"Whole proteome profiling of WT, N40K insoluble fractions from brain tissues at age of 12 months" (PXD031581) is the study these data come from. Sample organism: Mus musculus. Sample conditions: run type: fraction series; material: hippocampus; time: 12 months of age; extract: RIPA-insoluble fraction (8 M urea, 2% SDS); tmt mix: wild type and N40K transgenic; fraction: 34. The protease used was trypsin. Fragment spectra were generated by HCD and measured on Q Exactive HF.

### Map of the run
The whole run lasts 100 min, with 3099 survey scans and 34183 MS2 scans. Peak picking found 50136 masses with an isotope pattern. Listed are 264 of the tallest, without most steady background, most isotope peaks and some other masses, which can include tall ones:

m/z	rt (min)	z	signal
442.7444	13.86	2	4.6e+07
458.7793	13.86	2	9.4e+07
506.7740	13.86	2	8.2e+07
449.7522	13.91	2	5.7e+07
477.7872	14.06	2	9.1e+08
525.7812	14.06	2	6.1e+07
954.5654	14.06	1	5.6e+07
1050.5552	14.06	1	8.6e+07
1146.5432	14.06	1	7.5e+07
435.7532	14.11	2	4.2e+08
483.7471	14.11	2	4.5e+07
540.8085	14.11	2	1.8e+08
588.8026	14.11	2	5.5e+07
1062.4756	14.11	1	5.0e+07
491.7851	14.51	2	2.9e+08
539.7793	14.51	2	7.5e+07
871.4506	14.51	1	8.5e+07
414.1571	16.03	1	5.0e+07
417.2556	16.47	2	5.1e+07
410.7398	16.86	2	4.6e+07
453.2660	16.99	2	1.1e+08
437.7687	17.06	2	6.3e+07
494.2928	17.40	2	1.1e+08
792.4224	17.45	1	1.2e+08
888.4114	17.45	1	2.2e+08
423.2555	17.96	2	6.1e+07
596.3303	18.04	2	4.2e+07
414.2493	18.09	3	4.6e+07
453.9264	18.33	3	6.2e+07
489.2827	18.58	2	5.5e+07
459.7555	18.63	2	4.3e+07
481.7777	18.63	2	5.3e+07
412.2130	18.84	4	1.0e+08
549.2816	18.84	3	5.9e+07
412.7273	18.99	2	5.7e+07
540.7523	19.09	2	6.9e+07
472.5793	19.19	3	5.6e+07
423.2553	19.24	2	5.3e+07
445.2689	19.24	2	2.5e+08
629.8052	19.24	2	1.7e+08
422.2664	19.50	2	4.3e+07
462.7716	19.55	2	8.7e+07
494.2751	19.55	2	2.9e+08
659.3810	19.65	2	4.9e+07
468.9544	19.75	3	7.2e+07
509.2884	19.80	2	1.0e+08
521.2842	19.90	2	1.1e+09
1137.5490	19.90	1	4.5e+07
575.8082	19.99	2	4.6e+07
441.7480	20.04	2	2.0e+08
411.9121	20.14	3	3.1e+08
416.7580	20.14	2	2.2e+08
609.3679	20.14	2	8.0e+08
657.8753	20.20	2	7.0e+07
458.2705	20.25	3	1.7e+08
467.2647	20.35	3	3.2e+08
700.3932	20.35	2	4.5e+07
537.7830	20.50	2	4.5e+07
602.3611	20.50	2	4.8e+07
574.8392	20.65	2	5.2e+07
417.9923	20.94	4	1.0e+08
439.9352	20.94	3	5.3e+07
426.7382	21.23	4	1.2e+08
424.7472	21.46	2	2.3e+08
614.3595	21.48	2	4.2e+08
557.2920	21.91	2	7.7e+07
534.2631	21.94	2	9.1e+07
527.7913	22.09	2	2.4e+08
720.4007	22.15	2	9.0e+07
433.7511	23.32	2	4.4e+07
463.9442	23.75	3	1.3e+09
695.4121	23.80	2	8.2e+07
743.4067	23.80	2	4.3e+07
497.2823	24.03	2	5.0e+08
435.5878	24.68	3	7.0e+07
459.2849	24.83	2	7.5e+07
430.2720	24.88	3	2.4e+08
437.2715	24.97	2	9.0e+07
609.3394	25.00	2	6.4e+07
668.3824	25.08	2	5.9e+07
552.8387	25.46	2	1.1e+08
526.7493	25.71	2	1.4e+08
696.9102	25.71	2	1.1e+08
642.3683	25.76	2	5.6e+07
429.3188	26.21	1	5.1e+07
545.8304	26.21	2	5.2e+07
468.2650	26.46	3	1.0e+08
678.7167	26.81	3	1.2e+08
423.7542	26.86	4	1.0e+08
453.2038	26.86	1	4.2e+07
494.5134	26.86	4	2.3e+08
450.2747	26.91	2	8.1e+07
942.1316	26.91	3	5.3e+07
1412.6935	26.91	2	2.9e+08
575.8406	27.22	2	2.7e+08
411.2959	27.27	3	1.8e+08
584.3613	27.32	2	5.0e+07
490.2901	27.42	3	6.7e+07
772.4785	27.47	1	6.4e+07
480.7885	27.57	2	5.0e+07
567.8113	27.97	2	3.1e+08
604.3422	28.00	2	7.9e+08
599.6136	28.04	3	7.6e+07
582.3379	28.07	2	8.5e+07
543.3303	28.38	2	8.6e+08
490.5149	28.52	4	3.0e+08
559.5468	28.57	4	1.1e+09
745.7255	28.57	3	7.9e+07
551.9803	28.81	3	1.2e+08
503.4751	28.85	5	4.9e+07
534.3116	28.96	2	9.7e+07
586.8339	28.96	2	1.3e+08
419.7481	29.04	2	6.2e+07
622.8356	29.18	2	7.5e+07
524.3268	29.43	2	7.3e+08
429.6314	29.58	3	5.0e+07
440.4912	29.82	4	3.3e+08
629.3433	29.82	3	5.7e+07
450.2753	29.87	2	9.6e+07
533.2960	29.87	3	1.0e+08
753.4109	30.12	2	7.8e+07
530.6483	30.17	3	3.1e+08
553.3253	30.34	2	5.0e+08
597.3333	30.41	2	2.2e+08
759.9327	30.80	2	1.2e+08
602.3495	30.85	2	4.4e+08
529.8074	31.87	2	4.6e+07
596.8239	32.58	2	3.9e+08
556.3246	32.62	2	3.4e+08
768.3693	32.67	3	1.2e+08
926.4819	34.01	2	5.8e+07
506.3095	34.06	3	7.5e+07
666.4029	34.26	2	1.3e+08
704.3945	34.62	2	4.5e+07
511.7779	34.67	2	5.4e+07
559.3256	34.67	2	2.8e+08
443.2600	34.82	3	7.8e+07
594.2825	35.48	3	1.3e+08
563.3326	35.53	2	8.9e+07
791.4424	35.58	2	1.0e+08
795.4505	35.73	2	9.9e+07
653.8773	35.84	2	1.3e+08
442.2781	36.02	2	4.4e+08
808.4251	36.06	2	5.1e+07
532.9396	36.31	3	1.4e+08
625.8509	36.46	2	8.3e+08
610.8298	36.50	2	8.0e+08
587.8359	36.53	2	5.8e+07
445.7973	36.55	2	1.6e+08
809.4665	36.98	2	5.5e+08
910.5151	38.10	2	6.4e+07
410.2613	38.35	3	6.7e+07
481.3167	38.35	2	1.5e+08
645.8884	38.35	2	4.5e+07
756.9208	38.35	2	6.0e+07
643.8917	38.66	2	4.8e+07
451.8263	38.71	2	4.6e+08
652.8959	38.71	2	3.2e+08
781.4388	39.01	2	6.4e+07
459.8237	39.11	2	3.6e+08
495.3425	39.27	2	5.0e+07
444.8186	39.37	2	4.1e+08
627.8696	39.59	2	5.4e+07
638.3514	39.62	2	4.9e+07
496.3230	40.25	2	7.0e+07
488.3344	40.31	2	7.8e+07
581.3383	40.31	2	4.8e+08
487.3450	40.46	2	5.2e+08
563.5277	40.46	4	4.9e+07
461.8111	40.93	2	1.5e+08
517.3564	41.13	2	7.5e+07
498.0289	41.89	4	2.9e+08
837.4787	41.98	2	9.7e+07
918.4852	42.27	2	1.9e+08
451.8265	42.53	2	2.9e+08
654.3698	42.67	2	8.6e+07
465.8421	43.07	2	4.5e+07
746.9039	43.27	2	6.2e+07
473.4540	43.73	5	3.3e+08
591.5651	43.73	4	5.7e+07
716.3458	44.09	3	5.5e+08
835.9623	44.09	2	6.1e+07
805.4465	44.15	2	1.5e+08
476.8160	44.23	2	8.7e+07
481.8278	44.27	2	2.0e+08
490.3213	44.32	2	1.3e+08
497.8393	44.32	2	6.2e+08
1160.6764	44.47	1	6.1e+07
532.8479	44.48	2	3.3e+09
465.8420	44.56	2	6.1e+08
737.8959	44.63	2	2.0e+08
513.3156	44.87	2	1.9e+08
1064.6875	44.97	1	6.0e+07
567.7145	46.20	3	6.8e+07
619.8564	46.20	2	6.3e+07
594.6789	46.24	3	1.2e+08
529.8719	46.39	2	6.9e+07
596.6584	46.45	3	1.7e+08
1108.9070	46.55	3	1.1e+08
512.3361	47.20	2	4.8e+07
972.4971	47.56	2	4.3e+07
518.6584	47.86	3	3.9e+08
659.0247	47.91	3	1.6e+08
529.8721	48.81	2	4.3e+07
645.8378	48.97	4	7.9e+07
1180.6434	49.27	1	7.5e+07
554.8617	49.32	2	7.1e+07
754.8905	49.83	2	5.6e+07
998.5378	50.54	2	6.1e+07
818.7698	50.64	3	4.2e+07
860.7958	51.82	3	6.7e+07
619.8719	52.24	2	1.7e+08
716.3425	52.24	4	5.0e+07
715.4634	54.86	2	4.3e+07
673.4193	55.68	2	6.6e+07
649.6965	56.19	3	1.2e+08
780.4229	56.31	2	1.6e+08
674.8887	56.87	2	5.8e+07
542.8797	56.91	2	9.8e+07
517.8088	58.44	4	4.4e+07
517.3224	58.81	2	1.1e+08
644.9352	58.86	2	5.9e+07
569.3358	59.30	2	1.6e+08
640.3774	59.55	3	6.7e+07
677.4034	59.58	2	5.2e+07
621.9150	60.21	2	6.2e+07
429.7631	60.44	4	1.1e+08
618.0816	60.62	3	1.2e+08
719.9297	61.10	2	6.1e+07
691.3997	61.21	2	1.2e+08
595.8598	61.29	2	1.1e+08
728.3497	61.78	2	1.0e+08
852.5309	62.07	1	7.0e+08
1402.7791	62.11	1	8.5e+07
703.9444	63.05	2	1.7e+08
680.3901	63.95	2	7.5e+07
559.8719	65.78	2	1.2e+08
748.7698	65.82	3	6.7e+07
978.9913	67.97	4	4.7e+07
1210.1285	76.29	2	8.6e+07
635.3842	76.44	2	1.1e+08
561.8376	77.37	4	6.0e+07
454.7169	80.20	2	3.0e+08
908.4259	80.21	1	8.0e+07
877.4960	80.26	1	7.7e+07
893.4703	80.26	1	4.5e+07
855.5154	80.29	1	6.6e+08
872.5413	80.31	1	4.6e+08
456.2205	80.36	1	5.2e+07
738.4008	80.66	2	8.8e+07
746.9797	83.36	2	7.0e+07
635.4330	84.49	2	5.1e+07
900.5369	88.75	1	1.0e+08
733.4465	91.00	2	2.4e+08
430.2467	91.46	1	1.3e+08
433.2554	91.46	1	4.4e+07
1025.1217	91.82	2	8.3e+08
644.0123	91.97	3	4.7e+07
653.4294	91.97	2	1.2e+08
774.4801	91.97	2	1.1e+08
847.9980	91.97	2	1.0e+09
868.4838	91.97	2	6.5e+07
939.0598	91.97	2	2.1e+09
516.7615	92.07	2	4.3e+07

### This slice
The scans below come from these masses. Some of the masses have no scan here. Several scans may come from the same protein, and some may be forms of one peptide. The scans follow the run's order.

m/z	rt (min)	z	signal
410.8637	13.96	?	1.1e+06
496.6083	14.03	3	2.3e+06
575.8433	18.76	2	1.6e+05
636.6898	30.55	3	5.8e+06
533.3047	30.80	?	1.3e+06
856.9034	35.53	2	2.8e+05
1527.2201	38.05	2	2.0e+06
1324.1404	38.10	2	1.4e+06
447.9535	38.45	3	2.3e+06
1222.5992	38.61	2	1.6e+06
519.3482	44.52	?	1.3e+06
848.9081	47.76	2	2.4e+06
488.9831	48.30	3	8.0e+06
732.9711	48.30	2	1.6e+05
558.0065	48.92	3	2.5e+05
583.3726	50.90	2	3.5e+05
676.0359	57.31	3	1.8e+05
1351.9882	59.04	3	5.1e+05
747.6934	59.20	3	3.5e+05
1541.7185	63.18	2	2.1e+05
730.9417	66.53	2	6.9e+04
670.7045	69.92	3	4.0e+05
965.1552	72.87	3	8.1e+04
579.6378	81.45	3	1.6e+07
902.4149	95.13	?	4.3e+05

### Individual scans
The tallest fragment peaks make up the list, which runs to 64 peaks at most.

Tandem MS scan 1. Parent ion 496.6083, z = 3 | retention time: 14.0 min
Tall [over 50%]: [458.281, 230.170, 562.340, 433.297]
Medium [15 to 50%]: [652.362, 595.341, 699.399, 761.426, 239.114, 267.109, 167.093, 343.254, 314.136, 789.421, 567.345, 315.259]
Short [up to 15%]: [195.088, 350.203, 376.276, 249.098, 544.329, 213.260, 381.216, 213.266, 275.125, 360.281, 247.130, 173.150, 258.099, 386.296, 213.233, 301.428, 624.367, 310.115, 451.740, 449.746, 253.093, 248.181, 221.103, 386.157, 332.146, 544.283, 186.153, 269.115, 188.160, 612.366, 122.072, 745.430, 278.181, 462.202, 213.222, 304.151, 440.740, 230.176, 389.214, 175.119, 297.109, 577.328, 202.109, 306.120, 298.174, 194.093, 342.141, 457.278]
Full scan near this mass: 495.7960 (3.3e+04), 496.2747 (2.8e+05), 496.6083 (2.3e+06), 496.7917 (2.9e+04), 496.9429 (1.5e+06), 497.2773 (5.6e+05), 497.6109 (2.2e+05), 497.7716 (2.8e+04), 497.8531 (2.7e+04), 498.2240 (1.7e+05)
Best candidate: [TMT6plex]-IDHGHHEGK[TMT6plex]
Probability: 99%
From: Alkaline phosphatase, tissue-nonspecific isozyme (Alpl, P09242)
Interpreted peaks: 458.281 = b2 | 230.170 = tag ion | 562.340 = y3 | 433.297 = y2 | 652.362 = b4 | 595.341 = b3 | 699.399 = y4 | 761.426 = a5 | 239.114 = int. HE-CO | 267.109 = int. HE | 167.093 = int. HG-CO | 343.254 = b1 | 789.421 = b5 | 567.345 = a3 | 315.259 = a1 | 195.088 = int. HG | 350.203 = y4^2 | 376.276 = y1 | 249.098 = int. HE-H2O | 544.329 = y3-H2O | 275.125 = int. HH | 247.130 = int. HH-CO | 624.367 = a4 | 310.115 = int. DHG | 253.093 = int. DH | 332.146 = int. HGH | 577.328 = b3-H2O | 298.174 = b3^2

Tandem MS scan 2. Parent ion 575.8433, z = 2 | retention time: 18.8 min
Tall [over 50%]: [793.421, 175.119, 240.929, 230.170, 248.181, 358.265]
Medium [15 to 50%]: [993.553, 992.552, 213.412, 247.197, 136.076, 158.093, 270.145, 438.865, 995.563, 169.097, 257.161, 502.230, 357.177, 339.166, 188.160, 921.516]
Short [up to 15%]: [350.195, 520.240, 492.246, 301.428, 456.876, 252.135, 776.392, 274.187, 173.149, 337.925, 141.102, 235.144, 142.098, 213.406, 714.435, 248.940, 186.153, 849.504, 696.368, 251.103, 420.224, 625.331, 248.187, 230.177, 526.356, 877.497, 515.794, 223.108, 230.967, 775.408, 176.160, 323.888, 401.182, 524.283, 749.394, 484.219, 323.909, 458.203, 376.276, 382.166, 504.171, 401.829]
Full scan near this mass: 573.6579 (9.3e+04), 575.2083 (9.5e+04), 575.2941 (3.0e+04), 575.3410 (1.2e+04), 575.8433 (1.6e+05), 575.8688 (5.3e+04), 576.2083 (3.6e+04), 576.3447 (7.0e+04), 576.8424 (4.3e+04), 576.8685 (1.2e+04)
Best candidate: [TMT6plex]-KPATSYVR
Probability: 95%
From: Large ribosomal subunit protein eL28 (Rpl28, P41105)
Interpreted peaks: 793.421 = y7 | 175.119 = y1 | 230.170 = tag ion | 358.265 = b1 | 136.076 = imm(Y) | 158.093 = y1-NH3 | 270.145 = int. PAT | 257.161 = y2-NH3 | 357.177 = int. PATS | 520.240 = int. PATSY | 252.135 = int. PAT-H2O | 776.392 = y7-NH3 | 274.187 = y2 | 714.435 = b5 | 849.504 = a6 | 696.368 = y6 | 420.224 = y3-NH3 | 625.331 = y5 | 526.356 = b3 | 877.497 = b6 | 775.408 = y7-H2O | 524.283 = y4

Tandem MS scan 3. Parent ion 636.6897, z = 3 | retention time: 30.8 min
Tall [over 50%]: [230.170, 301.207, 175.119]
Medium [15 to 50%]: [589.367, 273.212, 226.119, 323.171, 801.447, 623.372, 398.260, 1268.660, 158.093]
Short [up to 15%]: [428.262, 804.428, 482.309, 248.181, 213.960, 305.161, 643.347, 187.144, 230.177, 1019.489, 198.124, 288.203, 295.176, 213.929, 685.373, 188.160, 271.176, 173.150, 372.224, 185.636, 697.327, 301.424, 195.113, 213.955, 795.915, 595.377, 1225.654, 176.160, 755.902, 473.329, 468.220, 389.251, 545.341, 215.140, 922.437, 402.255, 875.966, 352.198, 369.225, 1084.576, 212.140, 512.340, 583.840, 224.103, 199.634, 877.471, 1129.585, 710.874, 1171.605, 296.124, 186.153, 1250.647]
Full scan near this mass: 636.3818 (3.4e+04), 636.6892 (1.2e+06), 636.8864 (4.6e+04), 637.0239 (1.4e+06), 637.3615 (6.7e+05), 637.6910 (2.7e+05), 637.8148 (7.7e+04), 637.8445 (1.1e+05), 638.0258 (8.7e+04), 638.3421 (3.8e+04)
Best candidate: [TMT6plex]-APPQPSGSRPDTVTLR
Probability: 99%
From: Rho GTPase-activating protein 33 (Arhgap33, Q80YF9)
Interpreted peaks: 230.170 = tag ion | 301.207 = b1 | 175.119 = y1 | 589.367 = y5 | 273.212 = a1 | 226.119 = int. PQ | 323.171 = int. PPQ | 801.447 = y7 | 623.372 = b4 | 398.260 = b2 | 1268.660 = y12-NH3 | 158.093 = y1-NH3 | 804.428 = y15^2 | 643.347 = y12^2 | 187.144 = int. TL-CO | 198.124 = int. PQ-CO | 288.203 = y2 | 271.176 = y2-NH3 | 372.224 = y3-NH3 | 195.113 = int. PP | 795.915 = y15-NH3^2 | 595.377 = a4 | 755.902 = y14^2 | 389.251 = y3 | 215.140 = int. TL | 1084.576 = y10-NH3 | 710.874 = b12^2 | 1171.605 = y11-NH3

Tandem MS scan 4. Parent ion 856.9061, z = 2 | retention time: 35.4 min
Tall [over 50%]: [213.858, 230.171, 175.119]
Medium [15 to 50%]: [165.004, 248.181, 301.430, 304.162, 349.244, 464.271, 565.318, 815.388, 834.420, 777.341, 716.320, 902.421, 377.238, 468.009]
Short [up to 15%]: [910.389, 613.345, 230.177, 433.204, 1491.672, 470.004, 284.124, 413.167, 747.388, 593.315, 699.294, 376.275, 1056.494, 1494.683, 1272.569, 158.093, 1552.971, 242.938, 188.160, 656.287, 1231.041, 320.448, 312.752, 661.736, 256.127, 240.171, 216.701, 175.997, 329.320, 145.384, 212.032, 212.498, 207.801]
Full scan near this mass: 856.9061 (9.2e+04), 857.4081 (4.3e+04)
Best candidate: [TMT6plex]-FSEAM[Oxidation]SVPGEEER
Probability: 99%
From: Rho GTPase-activating protein 33 (Arhgap33, Q80YF9)
Interpreted peaks: 230.171 = tag ion | 175.119 = y1 | 304.162 = y2 | 349.244 = a1 | 464.271 = b2 | 565.318 = a3 | 815.388 = y7 | 834.420 = b6-CH4SO | 716.320 = y6 | 902.421 = y8 | 377.238 = b1 | 433.204 = y3 | 284.124 = int. PGE | 413.167 = int. PGEE | 747.388 = b5-CH4SO | 593.315 = b3 | 699.294 = y6-NH3 | 1056.494 = y10-CH4SO | 1272.569 = y12-CH4SO | 158.093 = y1-NH3

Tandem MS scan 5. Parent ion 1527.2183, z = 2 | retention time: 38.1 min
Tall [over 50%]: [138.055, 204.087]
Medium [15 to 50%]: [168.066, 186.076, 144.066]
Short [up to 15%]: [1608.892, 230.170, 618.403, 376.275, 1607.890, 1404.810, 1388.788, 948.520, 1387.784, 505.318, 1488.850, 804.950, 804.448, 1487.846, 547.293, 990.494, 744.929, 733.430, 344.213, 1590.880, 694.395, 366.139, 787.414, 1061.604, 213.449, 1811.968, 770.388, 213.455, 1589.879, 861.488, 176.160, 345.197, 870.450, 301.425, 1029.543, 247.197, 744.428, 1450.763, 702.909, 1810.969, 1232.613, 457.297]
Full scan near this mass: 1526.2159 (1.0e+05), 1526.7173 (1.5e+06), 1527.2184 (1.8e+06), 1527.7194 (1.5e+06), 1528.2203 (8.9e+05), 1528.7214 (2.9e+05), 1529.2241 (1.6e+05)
Best candidate: [TMT6plex]-NISQDLEK[TMT6plex] plus an N-glycan near 1648 Da; its composition is open, taking the precursor as the M+1 isotope peak
Probability: 90%
From: Laminin subunit gamma-1 (Lamc1, P02468)
Interpreted peaks: 138.055 = HexNAc fragment oxonium | 204.087 = HexNAc oxonium | 168.066 = HexNAc-2H2O oxonium | 186.076 = HexNAc-H2O oxonium | 144.066 = HexNAc fragment oxonium | 1608.892 = Y1 M+1 | 230.170 = tag ion | 618.403 = y3 | 376.275 = y1 | 1607.890 = Y1 | 1404.810 = Y0 | 948.520 = y6 | 505.318 = y2 | 804.950 = Y1^2 M+1 | 804.448 = Y1^2 | 733.430 = y4 | 344.213 = b1 | 366.139 = HexHexNAc oxonium | 787.414 = b5 | 1061.604 = y7 | 1811.968 = Y2 M+1 | 770.388 = b5-NH3 | 861.488 = y5 | 1029.543 = b7 | 702.909 = Y0^2 | 1810.969 = Y2 | 457.297 = b2

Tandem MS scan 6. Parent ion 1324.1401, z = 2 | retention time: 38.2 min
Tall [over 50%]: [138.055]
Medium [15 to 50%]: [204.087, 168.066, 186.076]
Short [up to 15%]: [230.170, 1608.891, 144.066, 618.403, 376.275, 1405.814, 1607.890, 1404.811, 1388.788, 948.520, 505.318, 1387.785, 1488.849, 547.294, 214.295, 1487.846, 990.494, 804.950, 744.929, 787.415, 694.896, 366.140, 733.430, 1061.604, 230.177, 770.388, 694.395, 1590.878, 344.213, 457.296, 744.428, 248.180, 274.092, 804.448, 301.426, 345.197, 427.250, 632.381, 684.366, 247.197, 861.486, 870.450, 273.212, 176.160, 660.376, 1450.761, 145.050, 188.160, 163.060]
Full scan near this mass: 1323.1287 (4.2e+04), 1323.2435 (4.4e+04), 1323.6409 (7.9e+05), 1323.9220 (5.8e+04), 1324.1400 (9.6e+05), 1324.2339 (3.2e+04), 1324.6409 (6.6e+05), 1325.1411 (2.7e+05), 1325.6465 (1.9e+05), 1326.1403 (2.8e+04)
Best candidate: [TMT6plex]-NISQDLEK[TMT6plex], glycosylated (about 1241 Da of glycan, composition uncertain), taking the precursor as the M+1 isotope peak
Probability: 90%
From: Laminin subunit gamma-1 (Lamc1, P02468)
Interpreted peaks: 138.055 = HexNAc fragment oxonium | 204.087 = HexNAc oxonium | 168.066 = HexNAc-2H2O oxonium | 186.076 = HexNAc-H2O oxonium | 230.170 = tag ion | 144.066 = HexNAc fragment oxonium | 618.403 = y3 | 376.275 = y1 | 1405.814 = Y0 M+1 | 1607.890 = Y1 | 1404.811 = Y0 | 948.520 = y6 | 505.318 = y2 | 804.950 = Y1^2 M+1 | 787.415 = b5 | 366.140 = HexHexNAc oxonium | 733.430 = y4 | 1061.604 = y7 | 770.388 = b5-NH3 | 344.213 = b1 | 457.296 = b2 | 804.448 = Y1^2 | 861.486 = y5

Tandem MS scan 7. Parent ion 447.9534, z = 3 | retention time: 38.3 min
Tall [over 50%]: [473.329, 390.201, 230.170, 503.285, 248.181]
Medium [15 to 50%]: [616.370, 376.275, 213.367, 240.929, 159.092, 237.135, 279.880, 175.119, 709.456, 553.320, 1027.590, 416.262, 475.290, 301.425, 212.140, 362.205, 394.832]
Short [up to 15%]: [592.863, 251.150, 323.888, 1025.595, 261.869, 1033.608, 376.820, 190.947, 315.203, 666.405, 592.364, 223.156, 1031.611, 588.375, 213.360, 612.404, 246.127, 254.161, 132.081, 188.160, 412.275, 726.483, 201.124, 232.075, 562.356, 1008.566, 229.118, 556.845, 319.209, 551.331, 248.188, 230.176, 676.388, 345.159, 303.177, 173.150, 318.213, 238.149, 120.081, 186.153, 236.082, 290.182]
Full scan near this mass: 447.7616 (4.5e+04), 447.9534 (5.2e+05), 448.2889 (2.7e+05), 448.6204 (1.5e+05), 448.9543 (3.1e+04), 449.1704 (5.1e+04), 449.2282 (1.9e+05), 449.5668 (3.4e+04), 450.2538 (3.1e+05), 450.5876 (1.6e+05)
Best candidate: [TMT6plex]-C[Carbamidomethyl]LLPRPK[TMT6plex]
Probability: 99%
From: Rho GTPase-activating protein 33 (Arhgap33, Q80YF9)
Interpreted peaks: 473.329 = y2 | 390.201 = b1 | 230.170 = tag ion | 503.285 = b2 | 616.370 = b3 | 376.275 = y1 | 709.456 = y4-NH3 | 475.290 = a2 | 362.205 = a1 | 588.375 = a3 | 612.404 = y3-NH3 | 726.483 = y4

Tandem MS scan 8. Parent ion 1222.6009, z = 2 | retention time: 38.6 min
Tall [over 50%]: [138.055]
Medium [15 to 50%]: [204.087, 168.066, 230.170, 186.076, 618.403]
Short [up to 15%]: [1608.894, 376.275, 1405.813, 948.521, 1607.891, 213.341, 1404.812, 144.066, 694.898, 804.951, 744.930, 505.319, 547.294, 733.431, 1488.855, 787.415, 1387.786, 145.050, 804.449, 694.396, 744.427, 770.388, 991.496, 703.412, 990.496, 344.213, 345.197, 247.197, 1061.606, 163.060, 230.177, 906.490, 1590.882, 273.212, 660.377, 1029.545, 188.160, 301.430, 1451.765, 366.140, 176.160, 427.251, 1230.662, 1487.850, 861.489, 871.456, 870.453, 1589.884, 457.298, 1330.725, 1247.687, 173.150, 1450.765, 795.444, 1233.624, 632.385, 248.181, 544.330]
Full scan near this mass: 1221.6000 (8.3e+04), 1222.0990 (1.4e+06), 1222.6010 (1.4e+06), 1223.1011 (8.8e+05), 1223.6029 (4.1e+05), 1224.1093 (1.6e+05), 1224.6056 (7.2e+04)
Best candidate: [TMT6plex]-NISQDLEK[TMT6plex] carrying about 1038 Da of N-glycan of unsettled composition, taking the precursor as the M+1 isotope peak
Probability: 90%
From: Laminin subunit gamma-1 (Lamc1, P02468)
Interpreted peaks: 138.055 = HexNAc fragment oxonium | 204.087 = HexNAc oxonium | 168.066 = HexNAc-2H2O oxonium | 230.170 = tag ion | 186.076 = HexNAc-H2O oxonium | 618.403 = y3 | 376.275 = y1 | 1405.813 = Y0 M+1 | 948.521 = y6 | 1607.891 = Y1 | 1404.812 = Y0 | 144.066 = HexNAc fragment oxonium | 804.951 = Y1^2 M+1 | 505.319 = y2 | 733.431 = y4 | 787.415 = b5 | 804.449 = Y1^2 | 770.388 = b5-NH3 | 344.213 = b1 | 1061.606 = y7 | 1029.545 = b7 | 366.140 = HexHexNAc oxonium | 861.489 = y5 | 457.298 = b2 | 544.330 = b3

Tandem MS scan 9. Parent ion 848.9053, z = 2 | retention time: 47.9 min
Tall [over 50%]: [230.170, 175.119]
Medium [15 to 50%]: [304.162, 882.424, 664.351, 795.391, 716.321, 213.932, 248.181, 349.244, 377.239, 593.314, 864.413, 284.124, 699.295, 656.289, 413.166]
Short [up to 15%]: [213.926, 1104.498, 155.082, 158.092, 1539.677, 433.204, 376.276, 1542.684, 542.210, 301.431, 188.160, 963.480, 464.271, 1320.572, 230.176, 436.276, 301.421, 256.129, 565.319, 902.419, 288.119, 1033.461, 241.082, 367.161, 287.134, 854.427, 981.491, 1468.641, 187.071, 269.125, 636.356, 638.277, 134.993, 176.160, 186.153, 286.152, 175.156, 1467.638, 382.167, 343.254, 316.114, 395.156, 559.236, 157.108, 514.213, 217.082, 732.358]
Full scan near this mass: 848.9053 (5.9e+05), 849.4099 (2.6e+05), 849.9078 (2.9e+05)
Against scan 4, this peptide measures about 16.00 Da lighter. Recurring here: that scan's b1, b2, b3, y1, y2, y3, y6 and y8.
Best candidate: [TMT6plex]-FSEAMSVPGEEER
Probability: 99%
From: Rho GTPase-activating protein 33 (Arhgap33, Q80YF9)
Interpreted peaks: 230.170 = tag ion | 175.119 = y1 | 304.162 = y2 | 882.424 = b6 | 664.351 = b4 | 795.391 = b5 | 716.321 = y6 | 349.244 = a1 | 377.239 = b1 | 593.314 = b3 | 864.413 = b6-H2O | 284.124 = int. PGE | 699.295 = y6-NH3 | 413.166 = int. PGEE | 1104.498 = y10 | 155.082 = int. PG | 158.092 = y1-NH3 | 433.204 = y3 | 542.210 = int. PGEEE | 963.480 = b7-H2O | 464.271 = b2 | 1320.572 = y12 | 436.276 = a2 | 565.319 = a3 | 902.419 = y8 | 288.119 = int. SEA | 1033.461 = y9 | 287.134 = y2-NH3 | 854.427 = a6 | 981.491 = b7 | 187.071 = int. GE | 636.356 = a4 | 286.152 = y2-H2O | 316.114 = int. GEE | 157.108 = y1-H2O | 217.082 = int. SE

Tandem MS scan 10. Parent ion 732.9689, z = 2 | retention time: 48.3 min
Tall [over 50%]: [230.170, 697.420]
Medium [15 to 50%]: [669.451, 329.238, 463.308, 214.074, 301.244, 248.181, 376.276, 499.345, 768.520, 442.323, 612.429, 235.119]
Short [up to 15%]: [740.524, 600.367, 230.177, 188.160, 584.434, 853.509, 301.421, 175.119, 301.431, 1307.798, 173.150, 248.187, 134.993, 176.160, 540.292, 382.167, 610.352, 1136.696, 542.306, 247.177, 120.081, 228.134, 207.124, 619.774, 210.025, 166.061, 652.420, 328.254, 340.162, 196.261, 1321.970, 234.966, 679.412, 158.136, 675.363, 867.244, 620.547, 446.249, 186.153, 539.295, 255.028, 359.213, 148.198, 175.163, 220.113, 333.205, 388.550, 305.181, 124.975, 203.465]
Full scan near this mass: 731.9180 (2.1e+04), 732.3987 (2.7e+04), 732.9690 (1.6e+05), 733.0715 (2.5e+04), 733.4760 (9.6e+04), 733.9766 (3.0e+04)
Best candidate: [TMT6plex]-VIGLGVPHSK[TMT6plex]
Probability: 99%
From: Mitochondrial outer membrane protein SLC25A46 (Slc25a46, Q9CQS4)
Interpreted peaks: 230.170 = tag ion | 697.420 = y4 | 669.451 = b5 | 329.238 = b1 | 463.308 = y2 | 301.244 = a1 | 376.276 = y1 | 499.345 = b3 | 768.520 = b6 | 442.323 = b2 | 612.429 = b4 | 235.119 = int. PH | 740.524 = a6 | 600.367 = y3 | 584.434 = a4 | 853.509 = y6 | 1136.696 = y9 | 228.134 = int. GLG | 207.124 = int. PH-CO | 679.412 = y4-H2O

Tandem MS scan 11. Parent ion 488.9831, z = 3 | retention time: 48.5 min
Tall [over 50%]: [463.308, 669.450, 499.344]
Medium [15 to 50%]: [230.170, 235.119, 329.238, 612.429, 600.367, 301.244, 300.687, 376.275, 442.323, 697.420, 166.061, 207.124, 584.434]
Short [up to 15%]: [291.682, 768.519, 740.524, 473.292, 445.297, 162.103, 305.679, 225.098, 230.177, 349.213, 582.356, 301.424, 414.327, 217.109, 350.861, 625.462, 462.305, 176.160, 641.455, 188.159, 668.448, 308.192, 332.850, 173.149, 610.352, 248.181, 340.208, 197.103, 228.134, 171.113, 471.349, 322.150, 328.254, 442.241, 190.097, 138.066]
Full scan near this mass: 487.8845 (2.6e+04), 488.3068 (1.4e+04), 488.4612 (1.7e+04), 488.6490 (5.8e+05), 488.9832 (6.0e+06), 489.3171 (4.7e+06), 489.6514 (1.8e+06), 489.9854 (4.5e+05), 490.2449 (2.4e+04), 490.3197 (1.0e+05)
The same neutral mass as scan 10, at another charge and at about the same time. Shared peaks include scan 10's b3, b4, b5, b6, y1, y2, y3 and y4.
Best candidate: [TMT6plex]-VIGLGVPHSK[TMT6plex]
Probability: 99%
From: Mitochondrial outer membrane protein SLC25A46 (Slc25a46, Q9CQS4)
Interpreted peaks: 463.308 = y2 | 669.450 = b5 | 499.344 = b3 | 230.170 = tag ion | 235.119 = int. PH | 329.238 = b1 | 612.429 = b4 | 600.367 = y3 | 301.244 = a1 | 300.687 = y3^2 | 376.275 = y1 | 442.323 = b2 | 697.420 = y4 | 207.124 = int. PH-CO | 584.434 = a4 | 291.682 = y3-H2O^2 | 768.519 = b6 | 740.524 = a6 | 445.297 = y2-H2O | 225.098 = int. HS | 349.213 = y4^2 | 582.356 = y3-H2O | 414.327 = a2 | 641.455 = a5 | 340.208 = y4-H2O^2 | 197.103 = int. HS-CO | 228.134 = int. GLG | 171.113 = int. IG | 471.349 = a3 | 322.150 = int. PHS

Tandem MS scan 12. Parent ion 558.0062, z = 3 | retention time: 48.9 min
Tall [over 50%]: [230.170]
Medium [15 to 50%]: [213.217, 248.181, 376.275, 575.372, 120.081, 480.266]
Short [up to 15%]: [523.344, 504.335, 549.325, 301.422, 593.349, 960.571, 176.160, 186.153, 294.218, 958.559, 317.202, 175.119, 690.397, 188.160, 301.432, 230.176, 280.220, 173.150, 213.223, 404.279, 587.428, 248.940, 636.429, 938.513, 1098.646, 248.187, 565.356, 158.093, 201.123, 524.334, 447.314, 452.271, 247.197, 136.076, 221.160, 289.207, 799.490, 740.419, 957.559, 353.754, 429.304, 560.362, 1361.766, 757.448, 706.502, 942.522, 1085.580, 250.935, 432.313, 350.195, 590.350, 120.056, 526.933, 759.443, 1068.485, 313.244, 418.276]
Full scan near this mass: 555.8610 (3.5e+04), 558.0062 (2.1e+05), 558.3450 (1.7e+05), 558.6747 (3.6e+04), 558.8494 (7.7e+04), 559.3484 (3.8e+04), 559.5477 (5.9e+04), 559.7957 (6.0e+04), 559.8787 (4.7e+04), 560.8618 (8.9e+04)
Best candidate: [TMT6plex]-K[TMT6plex]FTFDAGAK[TMT6plex]
Probability: 99%
From: Polyribonucleotide 5'-hydroxyl-kinase Clp1 (Clp1, Q99LI9)
Interpreted peaks: 230.170 = tag ion | 376.275 = y1 | 575.372 = y4 | 120.081 = imm(F) | 504.335 = y3 | 549.325 = b5^2 | 294.218 = b1^2 | 690.397 = y5 | 587.428 = b1 | 938.513 = y7 | 447.314 = y2 | 429.304 = y2-H2O | 706.502 = a2 | 1085.580 = y8 | 418.276 = b3^2

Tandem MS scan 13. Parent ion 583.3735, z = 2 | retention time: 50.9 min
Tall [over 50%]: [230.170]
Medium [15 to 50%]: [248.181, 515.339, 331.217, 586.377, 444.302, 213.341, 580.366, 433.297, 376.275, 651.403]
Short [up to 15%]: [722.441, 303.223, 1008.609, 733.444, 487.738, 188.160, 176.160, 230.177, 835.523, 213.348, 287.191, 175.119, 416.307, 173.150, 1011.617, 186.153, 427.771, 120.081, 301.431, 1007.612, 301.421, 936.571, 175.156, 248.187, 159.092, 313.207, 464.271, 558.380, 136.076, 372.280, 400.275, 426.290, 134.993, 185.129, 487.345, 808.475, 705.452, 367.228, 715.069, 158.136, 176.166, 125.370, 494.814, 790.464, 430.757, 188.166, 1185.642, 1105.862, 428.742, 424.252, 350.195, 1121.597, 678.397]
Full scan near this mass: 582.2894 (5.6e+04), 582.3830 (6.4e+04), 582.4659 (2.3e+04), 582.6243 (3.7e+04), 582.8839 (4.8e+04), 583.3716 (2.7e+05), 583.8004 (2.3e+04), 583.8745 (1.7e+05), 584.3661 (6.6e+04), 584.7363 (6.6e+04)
Best candidate: [TMT6plex]-TLAAFGK[TMT6plex]
Probability: 99%
From: MKIAA0225 protein (Nup205, Q6ZQG1)
Interpreted peaks: 230.170 = tag ion | 515.339 = b3 | 331.217 = b1 | 586.377 = b4 | 444.302 = b2 | 580.366 = y3 | 433.297 = y2 | 376.275 = y1 | 651.403 = y4 | 722.441 = y5 | 303.223 = a1 | 733.444 = b5 | 835.523 = y6 | 416.307 = a2 | 120.081 = imm(F) | 558.380 = a4 | 426.290 = b2-H2O | 185.129 = int. LA | 487.345 = a3 | 705.452 = a5 | 790.464 = b6

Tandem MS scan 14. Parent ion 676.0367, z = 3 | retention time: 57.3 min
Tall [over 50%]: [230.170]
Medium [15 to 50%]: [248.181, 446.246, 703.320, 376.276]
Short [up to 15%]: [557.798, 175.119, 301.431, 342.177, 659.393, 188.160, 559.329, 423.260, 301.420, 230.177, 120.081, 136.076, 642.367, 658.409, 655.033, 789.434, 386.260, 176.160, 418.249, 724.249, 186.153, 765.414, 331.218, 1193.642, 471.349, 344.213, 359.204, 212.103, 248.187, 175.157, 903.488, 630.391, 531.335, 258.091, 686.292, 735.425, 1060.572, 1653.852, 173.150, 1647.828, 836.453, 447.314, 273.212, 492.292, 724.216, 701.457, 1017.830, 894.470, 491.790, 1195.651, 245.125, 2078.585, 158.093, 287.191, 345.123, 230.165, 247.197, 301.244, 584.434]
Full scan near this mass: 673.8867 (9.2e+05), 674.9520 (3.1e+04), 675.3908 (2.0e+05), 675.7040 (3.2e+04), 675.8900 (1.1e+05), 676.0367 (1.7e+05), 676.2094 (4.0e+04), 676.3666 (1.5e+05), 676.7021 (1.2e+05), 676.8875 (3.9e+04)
Best candidate: [TMT6plex]-TDLM[Oxidation]FLK[TMT6plex]PC[Carbamidomethyl]SPSR
Probability: 99%
From: MKIAA1400 protein (Pcdh10, Q80TE2)
Interpreted peaks: 230.170 = tag ion | 446.246 = b2 | 703.320 = y6 | 175.119 = y1 | 342.177 = y3-NH3 | 559.329 = b3 | 120.081 = imm(F) | 642.367 = b4-CH4SO | 789.434 = b5-CH4SO | 418.249 = a2 | 331.218 = b1 | 359.204 = y3 | 531.335 = a3 | 686.292 = y6-NH3 | 1060.572 = y7 | 245.125 = y2-NH3 | 158.093 = y1-NH3 | 345.123 = int. PC[Carbamidomethyl]S

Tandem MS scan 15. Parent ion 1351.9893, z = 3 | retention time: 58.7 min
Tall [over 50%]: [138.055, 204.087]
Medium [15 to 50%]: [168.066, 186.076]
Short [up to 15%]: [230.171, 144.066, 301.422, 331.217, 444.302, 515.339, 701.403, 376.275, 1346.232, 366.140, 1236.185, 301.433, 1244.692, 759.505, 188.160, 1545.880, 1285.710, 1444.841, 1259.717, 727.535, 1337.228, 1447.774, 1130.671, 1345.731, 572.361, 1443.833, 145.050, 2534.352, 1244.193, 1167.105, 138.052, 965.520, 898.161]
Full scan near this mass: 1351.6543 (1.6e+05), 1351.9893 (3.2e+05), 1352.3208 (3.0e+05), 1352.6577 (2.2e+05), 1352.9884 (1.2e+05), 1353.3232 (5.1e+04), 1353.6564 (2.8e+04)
Best candidate: [TMT6plex]-TLAGENQTALEIEELNRK[TMT6plex] with an N-glycan of about 1566 Da, composition not settled, taking the precursor as the M+1 isotope peak
Probability: 90%
From: Laminin subunit gamma-1 (Lamc1, P02468)
Interpreted peaks: 138.055 = HexNAc fragment oxonium | 204.087 = HexNAc oxonium | 168.066 = HexNAc-2H2O oxonium | 186.076 = HexNAc-H2O oxonium | 230.171 = tag ion | 144.066 = HexNAc fragment oxonium | 331.217 = b1 | 444.302 = b2 | 515.339 = b3 | 701.403 = b5 | 376.275 = y1 | 366.140 = HexHexNAc oxonium | 1244.692 = Y0^2 M+1 | 759.505 = y4 | 1259.717 = y8 | 1130.671 = y7 | 1345.731 = Y1^2 | 572.361 = b4 | 1443.833 = y10 | 1244.193 = Y0^2

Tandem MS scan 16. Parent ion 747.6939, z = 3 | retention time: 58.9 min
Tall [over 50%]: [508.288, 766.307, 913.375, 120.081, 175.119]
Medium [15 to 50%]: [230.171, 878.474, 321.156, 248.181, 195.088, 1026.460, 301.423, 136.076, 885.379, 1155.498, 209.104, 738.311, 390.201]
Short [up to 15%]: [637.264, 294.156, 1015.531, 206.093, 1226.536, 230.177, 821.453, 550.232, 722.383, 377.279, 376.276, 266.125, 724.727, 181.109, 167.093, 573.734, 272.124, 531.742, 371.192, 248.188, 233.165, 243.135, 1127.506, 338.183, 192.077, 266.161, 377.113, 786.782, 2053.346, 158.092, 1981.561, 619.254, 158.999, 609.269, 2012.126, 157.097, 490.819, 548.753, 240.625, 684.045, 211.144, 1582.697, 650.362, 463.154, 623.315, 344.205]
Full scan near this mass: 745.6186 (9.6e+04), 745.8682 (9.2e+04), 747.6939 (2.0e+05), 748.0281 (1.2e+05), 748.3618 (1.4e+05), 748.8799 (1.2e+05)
Best candidate: [TMT6plex]-C[Carbamidomethyl]C[Carbamidomethyl]SEFIEAHGVVDGIYR
Probability: 99%
From: Rho GTPase-activating protein 33 (Arhgap33, Q80YF9)
Interpreted peaks: 508.288 = y4 | 766.307 = b4 | 913.375 = b5 | 120.081 = imm(F) | 175.119 = y1 | 230.171 = tag ion | 878.474 = y8 | 321.156 = y2-NH3 | 195.088 = int. HG | 1026.460 = b6 | 136.076 = imm(Y) | 885.379 = a5 | 1155.498 = b7 | 209.104 = int. AH | 738.311 = a4 | 390.201 = b1 | 637.264 = b3 | 294.156 = int. HGV | 1015.531 = y9 | 1226.536 = b8 | 821.453 = y7 | 550.232 = b2 | 722.383 = y6 | 266.125 = int. AHG | 181.109 = int. AH-CO | 167.093 = int. HG-CO | 272.124 = int. VDG | 371.192 = int. GVVD | 243.135 = int. IE | 1127.506 = a7 | 338.183 = y2 | 377.113 = int. C[Carbamidomethyl]SE | 158.092 = y1-NH3 | 619.254 = b3-H2O | 609.269 = a3 | 157.097 = int. GV | 623.315 = y5

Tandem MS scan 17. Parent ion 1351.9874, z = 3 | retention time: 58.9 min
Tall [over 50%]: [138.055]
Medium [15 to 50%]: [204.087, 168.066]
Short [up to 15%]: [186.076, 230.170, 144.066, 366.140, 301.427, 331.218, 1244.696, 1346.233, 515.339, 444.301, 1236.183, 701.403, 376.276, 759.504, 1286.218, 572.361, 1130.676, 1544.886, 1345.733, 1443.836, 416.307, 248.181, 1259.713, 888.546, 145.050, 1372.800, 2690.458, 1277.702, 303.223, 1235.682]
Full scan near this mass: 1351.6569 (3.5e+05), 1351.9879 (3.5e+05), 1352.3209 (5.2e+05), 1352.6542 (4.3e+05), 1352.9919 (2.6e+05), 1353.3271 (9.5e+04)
Best candidate: none found

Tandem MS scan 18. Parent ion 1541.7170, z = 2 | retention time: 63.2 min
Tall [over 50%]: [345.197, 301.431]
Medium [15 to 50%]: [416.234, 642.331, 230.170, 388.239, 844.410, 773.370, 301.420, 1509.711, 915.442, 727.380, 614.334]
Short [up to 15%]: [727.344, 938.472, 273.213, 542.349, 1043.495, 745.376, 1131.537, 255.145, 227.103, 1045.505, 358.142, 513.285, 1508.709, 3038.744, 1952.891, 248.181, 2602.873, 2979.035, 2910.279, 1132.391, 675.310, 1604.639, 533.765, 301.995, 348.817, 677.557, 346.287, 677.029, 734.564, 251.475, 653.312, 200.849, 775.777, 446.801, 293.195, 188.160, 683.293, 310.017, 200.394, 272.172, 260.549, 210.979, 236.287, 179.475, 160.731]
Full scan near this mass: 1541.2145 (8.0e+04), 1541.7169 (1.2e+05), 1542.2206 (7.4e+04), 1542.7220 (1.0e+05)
Best candidate: [TMT6plex]-DAPEMAAQSPC[Carbamidomethyl]SVPSQGSNPSFFSTPR with an M+1 precursor
Probability: 60%
Alternatives: [TMT6plex]-DAPEMAAQSPC[Carbamidomethyl]SVPSQGSN[Deamidated]PSFFSTPR, probability 15%; [TMT6plex]-DAPEMAAQSPC[Carbamidomethyl]SVPSQ[Deamidated]GSNPSFFSTPR, probability 10%
Either deamidation, or the instrument picked a heavier isotope.
From: Rho GTPase-activating protein 33 (Arhgap33, Q80YF9)
Interpreted peaks under the best match: 345.197 = b1 | 416.234 = b2 | 642.331 = b4 | 230.170 = tag ion | 388.239 = a2 | 844.410 = b6 | 773.370 = b5 | 1509.711 = y14 M+1 | 915.442 = b7 | 614.334 = a4 | 938.472 = y8 | 1043.495 = b8 | 745.376 = a5 | 255.145 = y2-NH3 | 227.103 = int. PE | 358.142 = int. PEM | 513.285 = b3 | 1508.709 = y14 | 272.172 = y2

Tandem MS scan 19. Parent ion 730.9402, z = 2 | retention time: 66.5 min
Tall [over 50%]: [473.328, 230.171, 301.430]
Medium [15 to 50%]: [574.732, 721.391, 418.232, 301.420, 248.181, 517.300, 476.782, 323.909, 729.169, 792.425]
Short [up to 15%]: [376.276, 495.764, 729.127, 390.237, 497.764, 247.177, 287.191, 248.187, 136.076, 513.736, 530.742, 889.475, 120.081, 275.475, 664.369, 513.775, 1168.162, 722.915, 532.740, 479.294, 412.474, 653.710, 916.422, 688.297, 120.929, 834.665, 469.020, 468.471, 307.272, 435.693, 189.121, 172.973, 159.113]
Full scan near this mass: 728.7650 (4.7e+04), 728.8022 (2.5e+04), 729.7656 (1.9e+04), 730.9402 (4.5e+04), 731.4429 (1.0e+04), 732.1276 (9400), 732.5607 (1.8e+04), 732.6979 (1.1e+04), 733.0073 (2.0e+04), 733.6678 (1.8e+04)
Best candidate: [TMT6plex]-GMVFGAPVPK[TMT6plex]
Probability: 99%
From: Structural maintenance of chromosomes flexible hinge domain-containing protein 1 (Smchd1, Q6P5D8)
Interpreted peaks: 473.328 = y2 | 230.171 = tag ion | 721.391 = b5 | 418.232 = b2 | 517.300 = b3 | 792.425 = b6 | 376.276 = y1 | 390.237 = a2 | 287.191 = b1 | 889.475 = b7 | 120.081 = imm(F) | 664.369 = b4

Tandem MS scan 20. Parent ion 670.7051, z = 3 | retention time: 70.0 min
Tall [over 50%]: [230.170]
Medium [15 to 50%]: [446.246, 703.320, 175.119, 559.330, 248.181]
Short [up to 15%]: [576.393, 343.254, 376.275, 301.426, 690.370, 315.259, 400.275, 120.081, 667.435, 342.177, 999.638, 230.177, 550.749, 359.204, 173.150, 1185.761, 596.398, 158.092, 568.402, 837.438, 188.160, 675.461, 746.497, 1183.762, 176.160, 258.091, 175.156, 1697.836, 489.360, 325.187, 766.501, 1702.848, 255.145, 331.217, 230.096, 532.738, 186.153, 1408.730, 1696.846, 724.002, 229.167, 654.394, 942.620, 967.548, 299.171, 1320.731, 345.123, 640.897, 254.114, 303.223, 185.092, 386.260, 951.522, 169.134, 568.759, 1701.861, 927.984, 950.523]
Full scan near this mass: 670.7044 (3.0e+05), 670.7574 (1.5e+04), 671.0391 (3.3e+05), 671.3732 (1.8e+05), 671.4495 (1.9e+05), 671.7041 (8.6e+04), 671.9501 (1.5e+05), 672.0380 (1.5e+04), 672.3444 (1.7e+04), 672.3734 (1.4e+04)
Compared with scan 14, the neutral mass is about 15.99 Da lighter. Shared peaks include that scan's b1, b2, b3, y1, y3 and y6.
Best candidate: [TMT6plex]-TDLMFLK[TMT6plex]PC[Carbamidomethyl]SPSR
Probability: 99%
From: MKIAA1400 protein (Pcdh10, Q80TE2)
Interpreted peaks: 230.170 = tag ion | 446.246 = b2 | 703.320 = y6 | 175.119 = y1 | 559.330 = b3 | 690.370 = b4 | 120.081 = imm(F) | 342.177 = y3-NH3 | 359.204 = y3 | 158.092 = y1-NH3 | 568.402 = int. LK[TMT6plex]P | 837.438 = b5 | 331.217 = b1 | 654.394 = b7^2 | 1320.731 = y9 | 345.123 = int. PC[Carbamidomethyl]S | 303.223 = a1 | 951.522 = b6 M+1 | 950.523 = b6
Probable co-eluting peptide: [TMT6plex]-LGPVAVSIK[TMT6plex] [z=2] - 376.275 = y1 | 400.275 = b2 | 489.360 = y2 | 576.393 = y3 | 596.398 = b4 | 667.435 = b5 | 675.461 = y4 | 746.497 = y5 | 766.501 = b6 | 942.620 = y7 | 999.638 = y8

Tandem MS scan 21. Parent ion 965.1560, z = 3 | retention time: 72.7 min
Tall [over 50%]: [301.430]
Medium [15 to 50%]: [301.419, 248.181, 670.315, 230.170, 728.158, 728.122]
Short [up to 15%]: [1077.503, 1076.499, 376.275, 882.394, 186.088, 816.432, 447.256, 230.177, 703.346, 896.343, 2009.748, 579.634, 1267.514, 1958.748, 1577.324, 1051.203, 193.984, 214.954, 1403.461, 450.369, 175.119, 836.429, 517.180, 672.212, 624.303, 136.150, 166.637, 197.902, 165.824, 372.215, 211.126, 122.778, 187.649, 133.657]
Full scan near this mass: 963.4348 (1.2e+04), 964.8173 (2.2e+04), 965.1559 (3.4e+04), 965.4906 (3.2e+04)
Best candidate: no reliable match

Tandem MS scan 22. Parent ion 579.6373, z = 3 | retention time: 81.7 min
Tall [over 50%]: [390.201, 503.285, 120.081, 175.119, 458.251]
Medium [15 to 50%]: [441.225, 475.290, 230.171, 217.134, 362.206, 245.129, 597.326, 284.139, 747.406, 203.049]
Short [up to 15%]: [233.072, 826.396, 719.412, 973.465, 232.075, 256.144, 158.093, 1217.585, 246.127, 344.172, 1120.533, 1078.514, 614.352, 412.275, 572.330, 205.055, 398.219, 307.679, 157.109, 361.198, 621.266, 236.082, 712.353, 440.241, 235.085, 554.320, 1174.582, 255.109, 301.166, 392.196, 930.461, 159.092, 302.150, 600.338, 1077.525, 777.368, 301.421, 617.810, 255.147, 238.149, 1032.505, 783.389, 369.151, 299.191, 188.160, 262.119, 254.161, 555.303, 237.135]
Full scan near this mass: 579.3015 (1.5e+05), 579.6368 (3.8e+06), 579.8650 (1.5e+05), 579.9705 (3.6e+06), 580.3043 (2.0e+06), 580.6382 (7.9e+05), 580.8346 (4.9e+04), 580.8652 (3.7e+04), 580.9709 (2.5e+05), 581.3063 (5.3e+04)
Best candidate: [TMT6plex]-C[Carbamidomethyl]LPFFNDRPWR
Probability: 99%
From: Laminin subunit gamma-1 (Lamc1, P02468)
Interpreted peaks: 390.201 = b1 | 503.285 = b2 | 120.081 = imm(F) | 175.119 = y1 | 458.251 = y3 | 441.225 = y3-NH3 | 475.290 = a2 | 230.171 = tag ion | 217.134 = int. PF-CO | 362.206 = a1 | 245.129 = int. PF | 597.326 = y4-NH3 | 284.139 = int. PW | 747.406 = b4 | 826.396 = y6-NH3 | 719.412 = a4 | 973.465 = y7-NH3 | 256.144 = int. PW-CO | 158.093 = y1-NH3 | 1217.585 = y9-NH3 | 344.172 = y2-NH3 | 1120.533 = y8-NH3 | 614.352 = y4 | 307.679 = y4^2 | 157.109 = y1-H2O | 361.198 = y2 | 621.266 = int. PFFND | 712.353 = y5-NH3 | 440.241 = y3-H2O | 392.196 = int. PFF | 159.092 = imm(W) | 600.338 = b3 | 777.368 = int. PFFNDR | 617.810 = y9^2 | 262.119 = int. FN | 254.161 = int. RP

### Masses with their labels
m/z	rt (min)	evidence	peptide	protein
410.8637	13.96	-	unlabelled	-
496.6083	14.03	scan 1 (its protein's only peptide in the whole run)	[TMT6plex]-IDHGHHEGK[TMT6plex]	Alpl (rests on one peptide)
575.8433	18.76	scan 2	[TMT6plex]-KPATSYVR	Rpl28
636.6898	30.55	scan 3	[TMT6plex]-APPQPSGSRPDTVTLR	Arhgap33
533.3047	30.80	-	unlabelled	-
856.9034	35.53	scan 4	[TMT6plex]-FSEAM[Oxidation]SVPGEEER	Arhgap33
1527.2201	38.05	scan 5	[TMT6plex]-NISQDLEK[TMT6plex] with an N-glycan of about 1648 Da, composition not settled, taking the precursor as the M+1 isotope peak	Lamc1
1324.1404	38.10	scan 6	[TMT6plex]-NISQDLEK[TMT6plex] plus an N-glycan near 1241 Da; its composition is open, taking the precursor as the M+1 isotope peak	Lamc1
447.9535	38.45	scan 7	[TMT6plex]-C[Carbamidomethyl]LLPRPK[TMT6plex]	Arhgap33
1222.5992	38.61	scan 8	[TMT6plex]-NISQDLEK[TMT6plex] plus an N-glycan near 1038 Da; its composition is open, taking the precursor as the M+1 isotope peak	Lamc1
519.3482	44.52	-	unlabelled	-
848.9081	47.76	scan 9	[TMT6plex]-FSEAMSVPGEEER	Arhgap33
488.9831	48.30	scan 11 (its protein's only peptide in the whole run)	[TMT6plex]-VIGLGVPHSK[TMT6plex]	Slc25a46 (rests on one peptide)
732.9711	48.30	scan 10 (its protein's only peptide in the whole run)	[TMT6plex]-VIGLGVPHSK[TMT6plex]	Slc25a46 (rests on one peptide)
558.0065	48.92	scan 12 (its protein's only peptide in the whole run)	[TMT6plex]-K[TMT6plex]FTFDAGAK[TMT6plex]	Clp1 (rests on one peptide)
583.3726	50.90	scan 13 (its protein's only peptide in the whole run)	[TMT6plex]-TLAAFGK[TMT6plex]	Nup205 (rests on one peptide)
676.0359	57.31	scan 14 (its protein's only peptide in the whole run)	[TMT6plex]-TDLM[Oxidation]FLK[TMT6plex]PC[Carbamidomethyl]SPSR	Pcdh10 (rests on one peptide)
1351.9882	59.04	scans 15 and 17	[TMT6plex]-TLAGENQTALEIEELNRK[TMT6plex], glycosylated (about 1566 Da of glycan, composition uncertain), taking the precursor as the M+1 isotope peak	Lamc1
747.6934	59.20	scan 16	[TMT6plex]-C[Carbamidomethyl]C[Carbamidomethyl]SEFIEAHGVVDGIYR	Arhgap33
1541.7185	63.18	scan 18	[TMT6plex]-DAPEMAAQSPC[Carbamidomethyl]SVPSQGSNPSFFSTPR with an M+1 precursor (uncertain)	Arhgap33
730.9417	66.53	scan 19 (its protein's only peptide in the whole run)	[TMT6plex]-GMVFGAPVPK[TMT6plex]	Smchd1 (rests on one peptide)
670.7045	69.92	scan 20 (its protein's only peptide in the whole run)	[TMT6plex]-TDLMFLK[TMT6plex]PC[Carbamidomethyl]SPSR	Pcdh10 (rests on one peptide)
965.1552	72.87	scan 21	unlabelled	-
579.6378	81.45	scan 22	[TMT6plex]-C[Carbamidomethyl]LPFFNDRPWR	Lamc1
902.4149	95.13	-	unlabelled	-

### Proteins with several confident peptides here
- Scans 3, 4, 7, 9, 16 and 18: 5 peptides of Rho GTPase-activating protein 33 (Arhgap33, Q80YF9). These scans cover residues 358-374, 433-445, 549-555, 641-656 and 1031-1057 of its 1305 residues.
- Scans 5, 6, 8, 15 and 22: 3 peptides of Laminin subunit gamma-1 (Lamc1, P02468). These scans cover residues 317-327, 1216-1233 and 1239-1246 of its 1607 residues.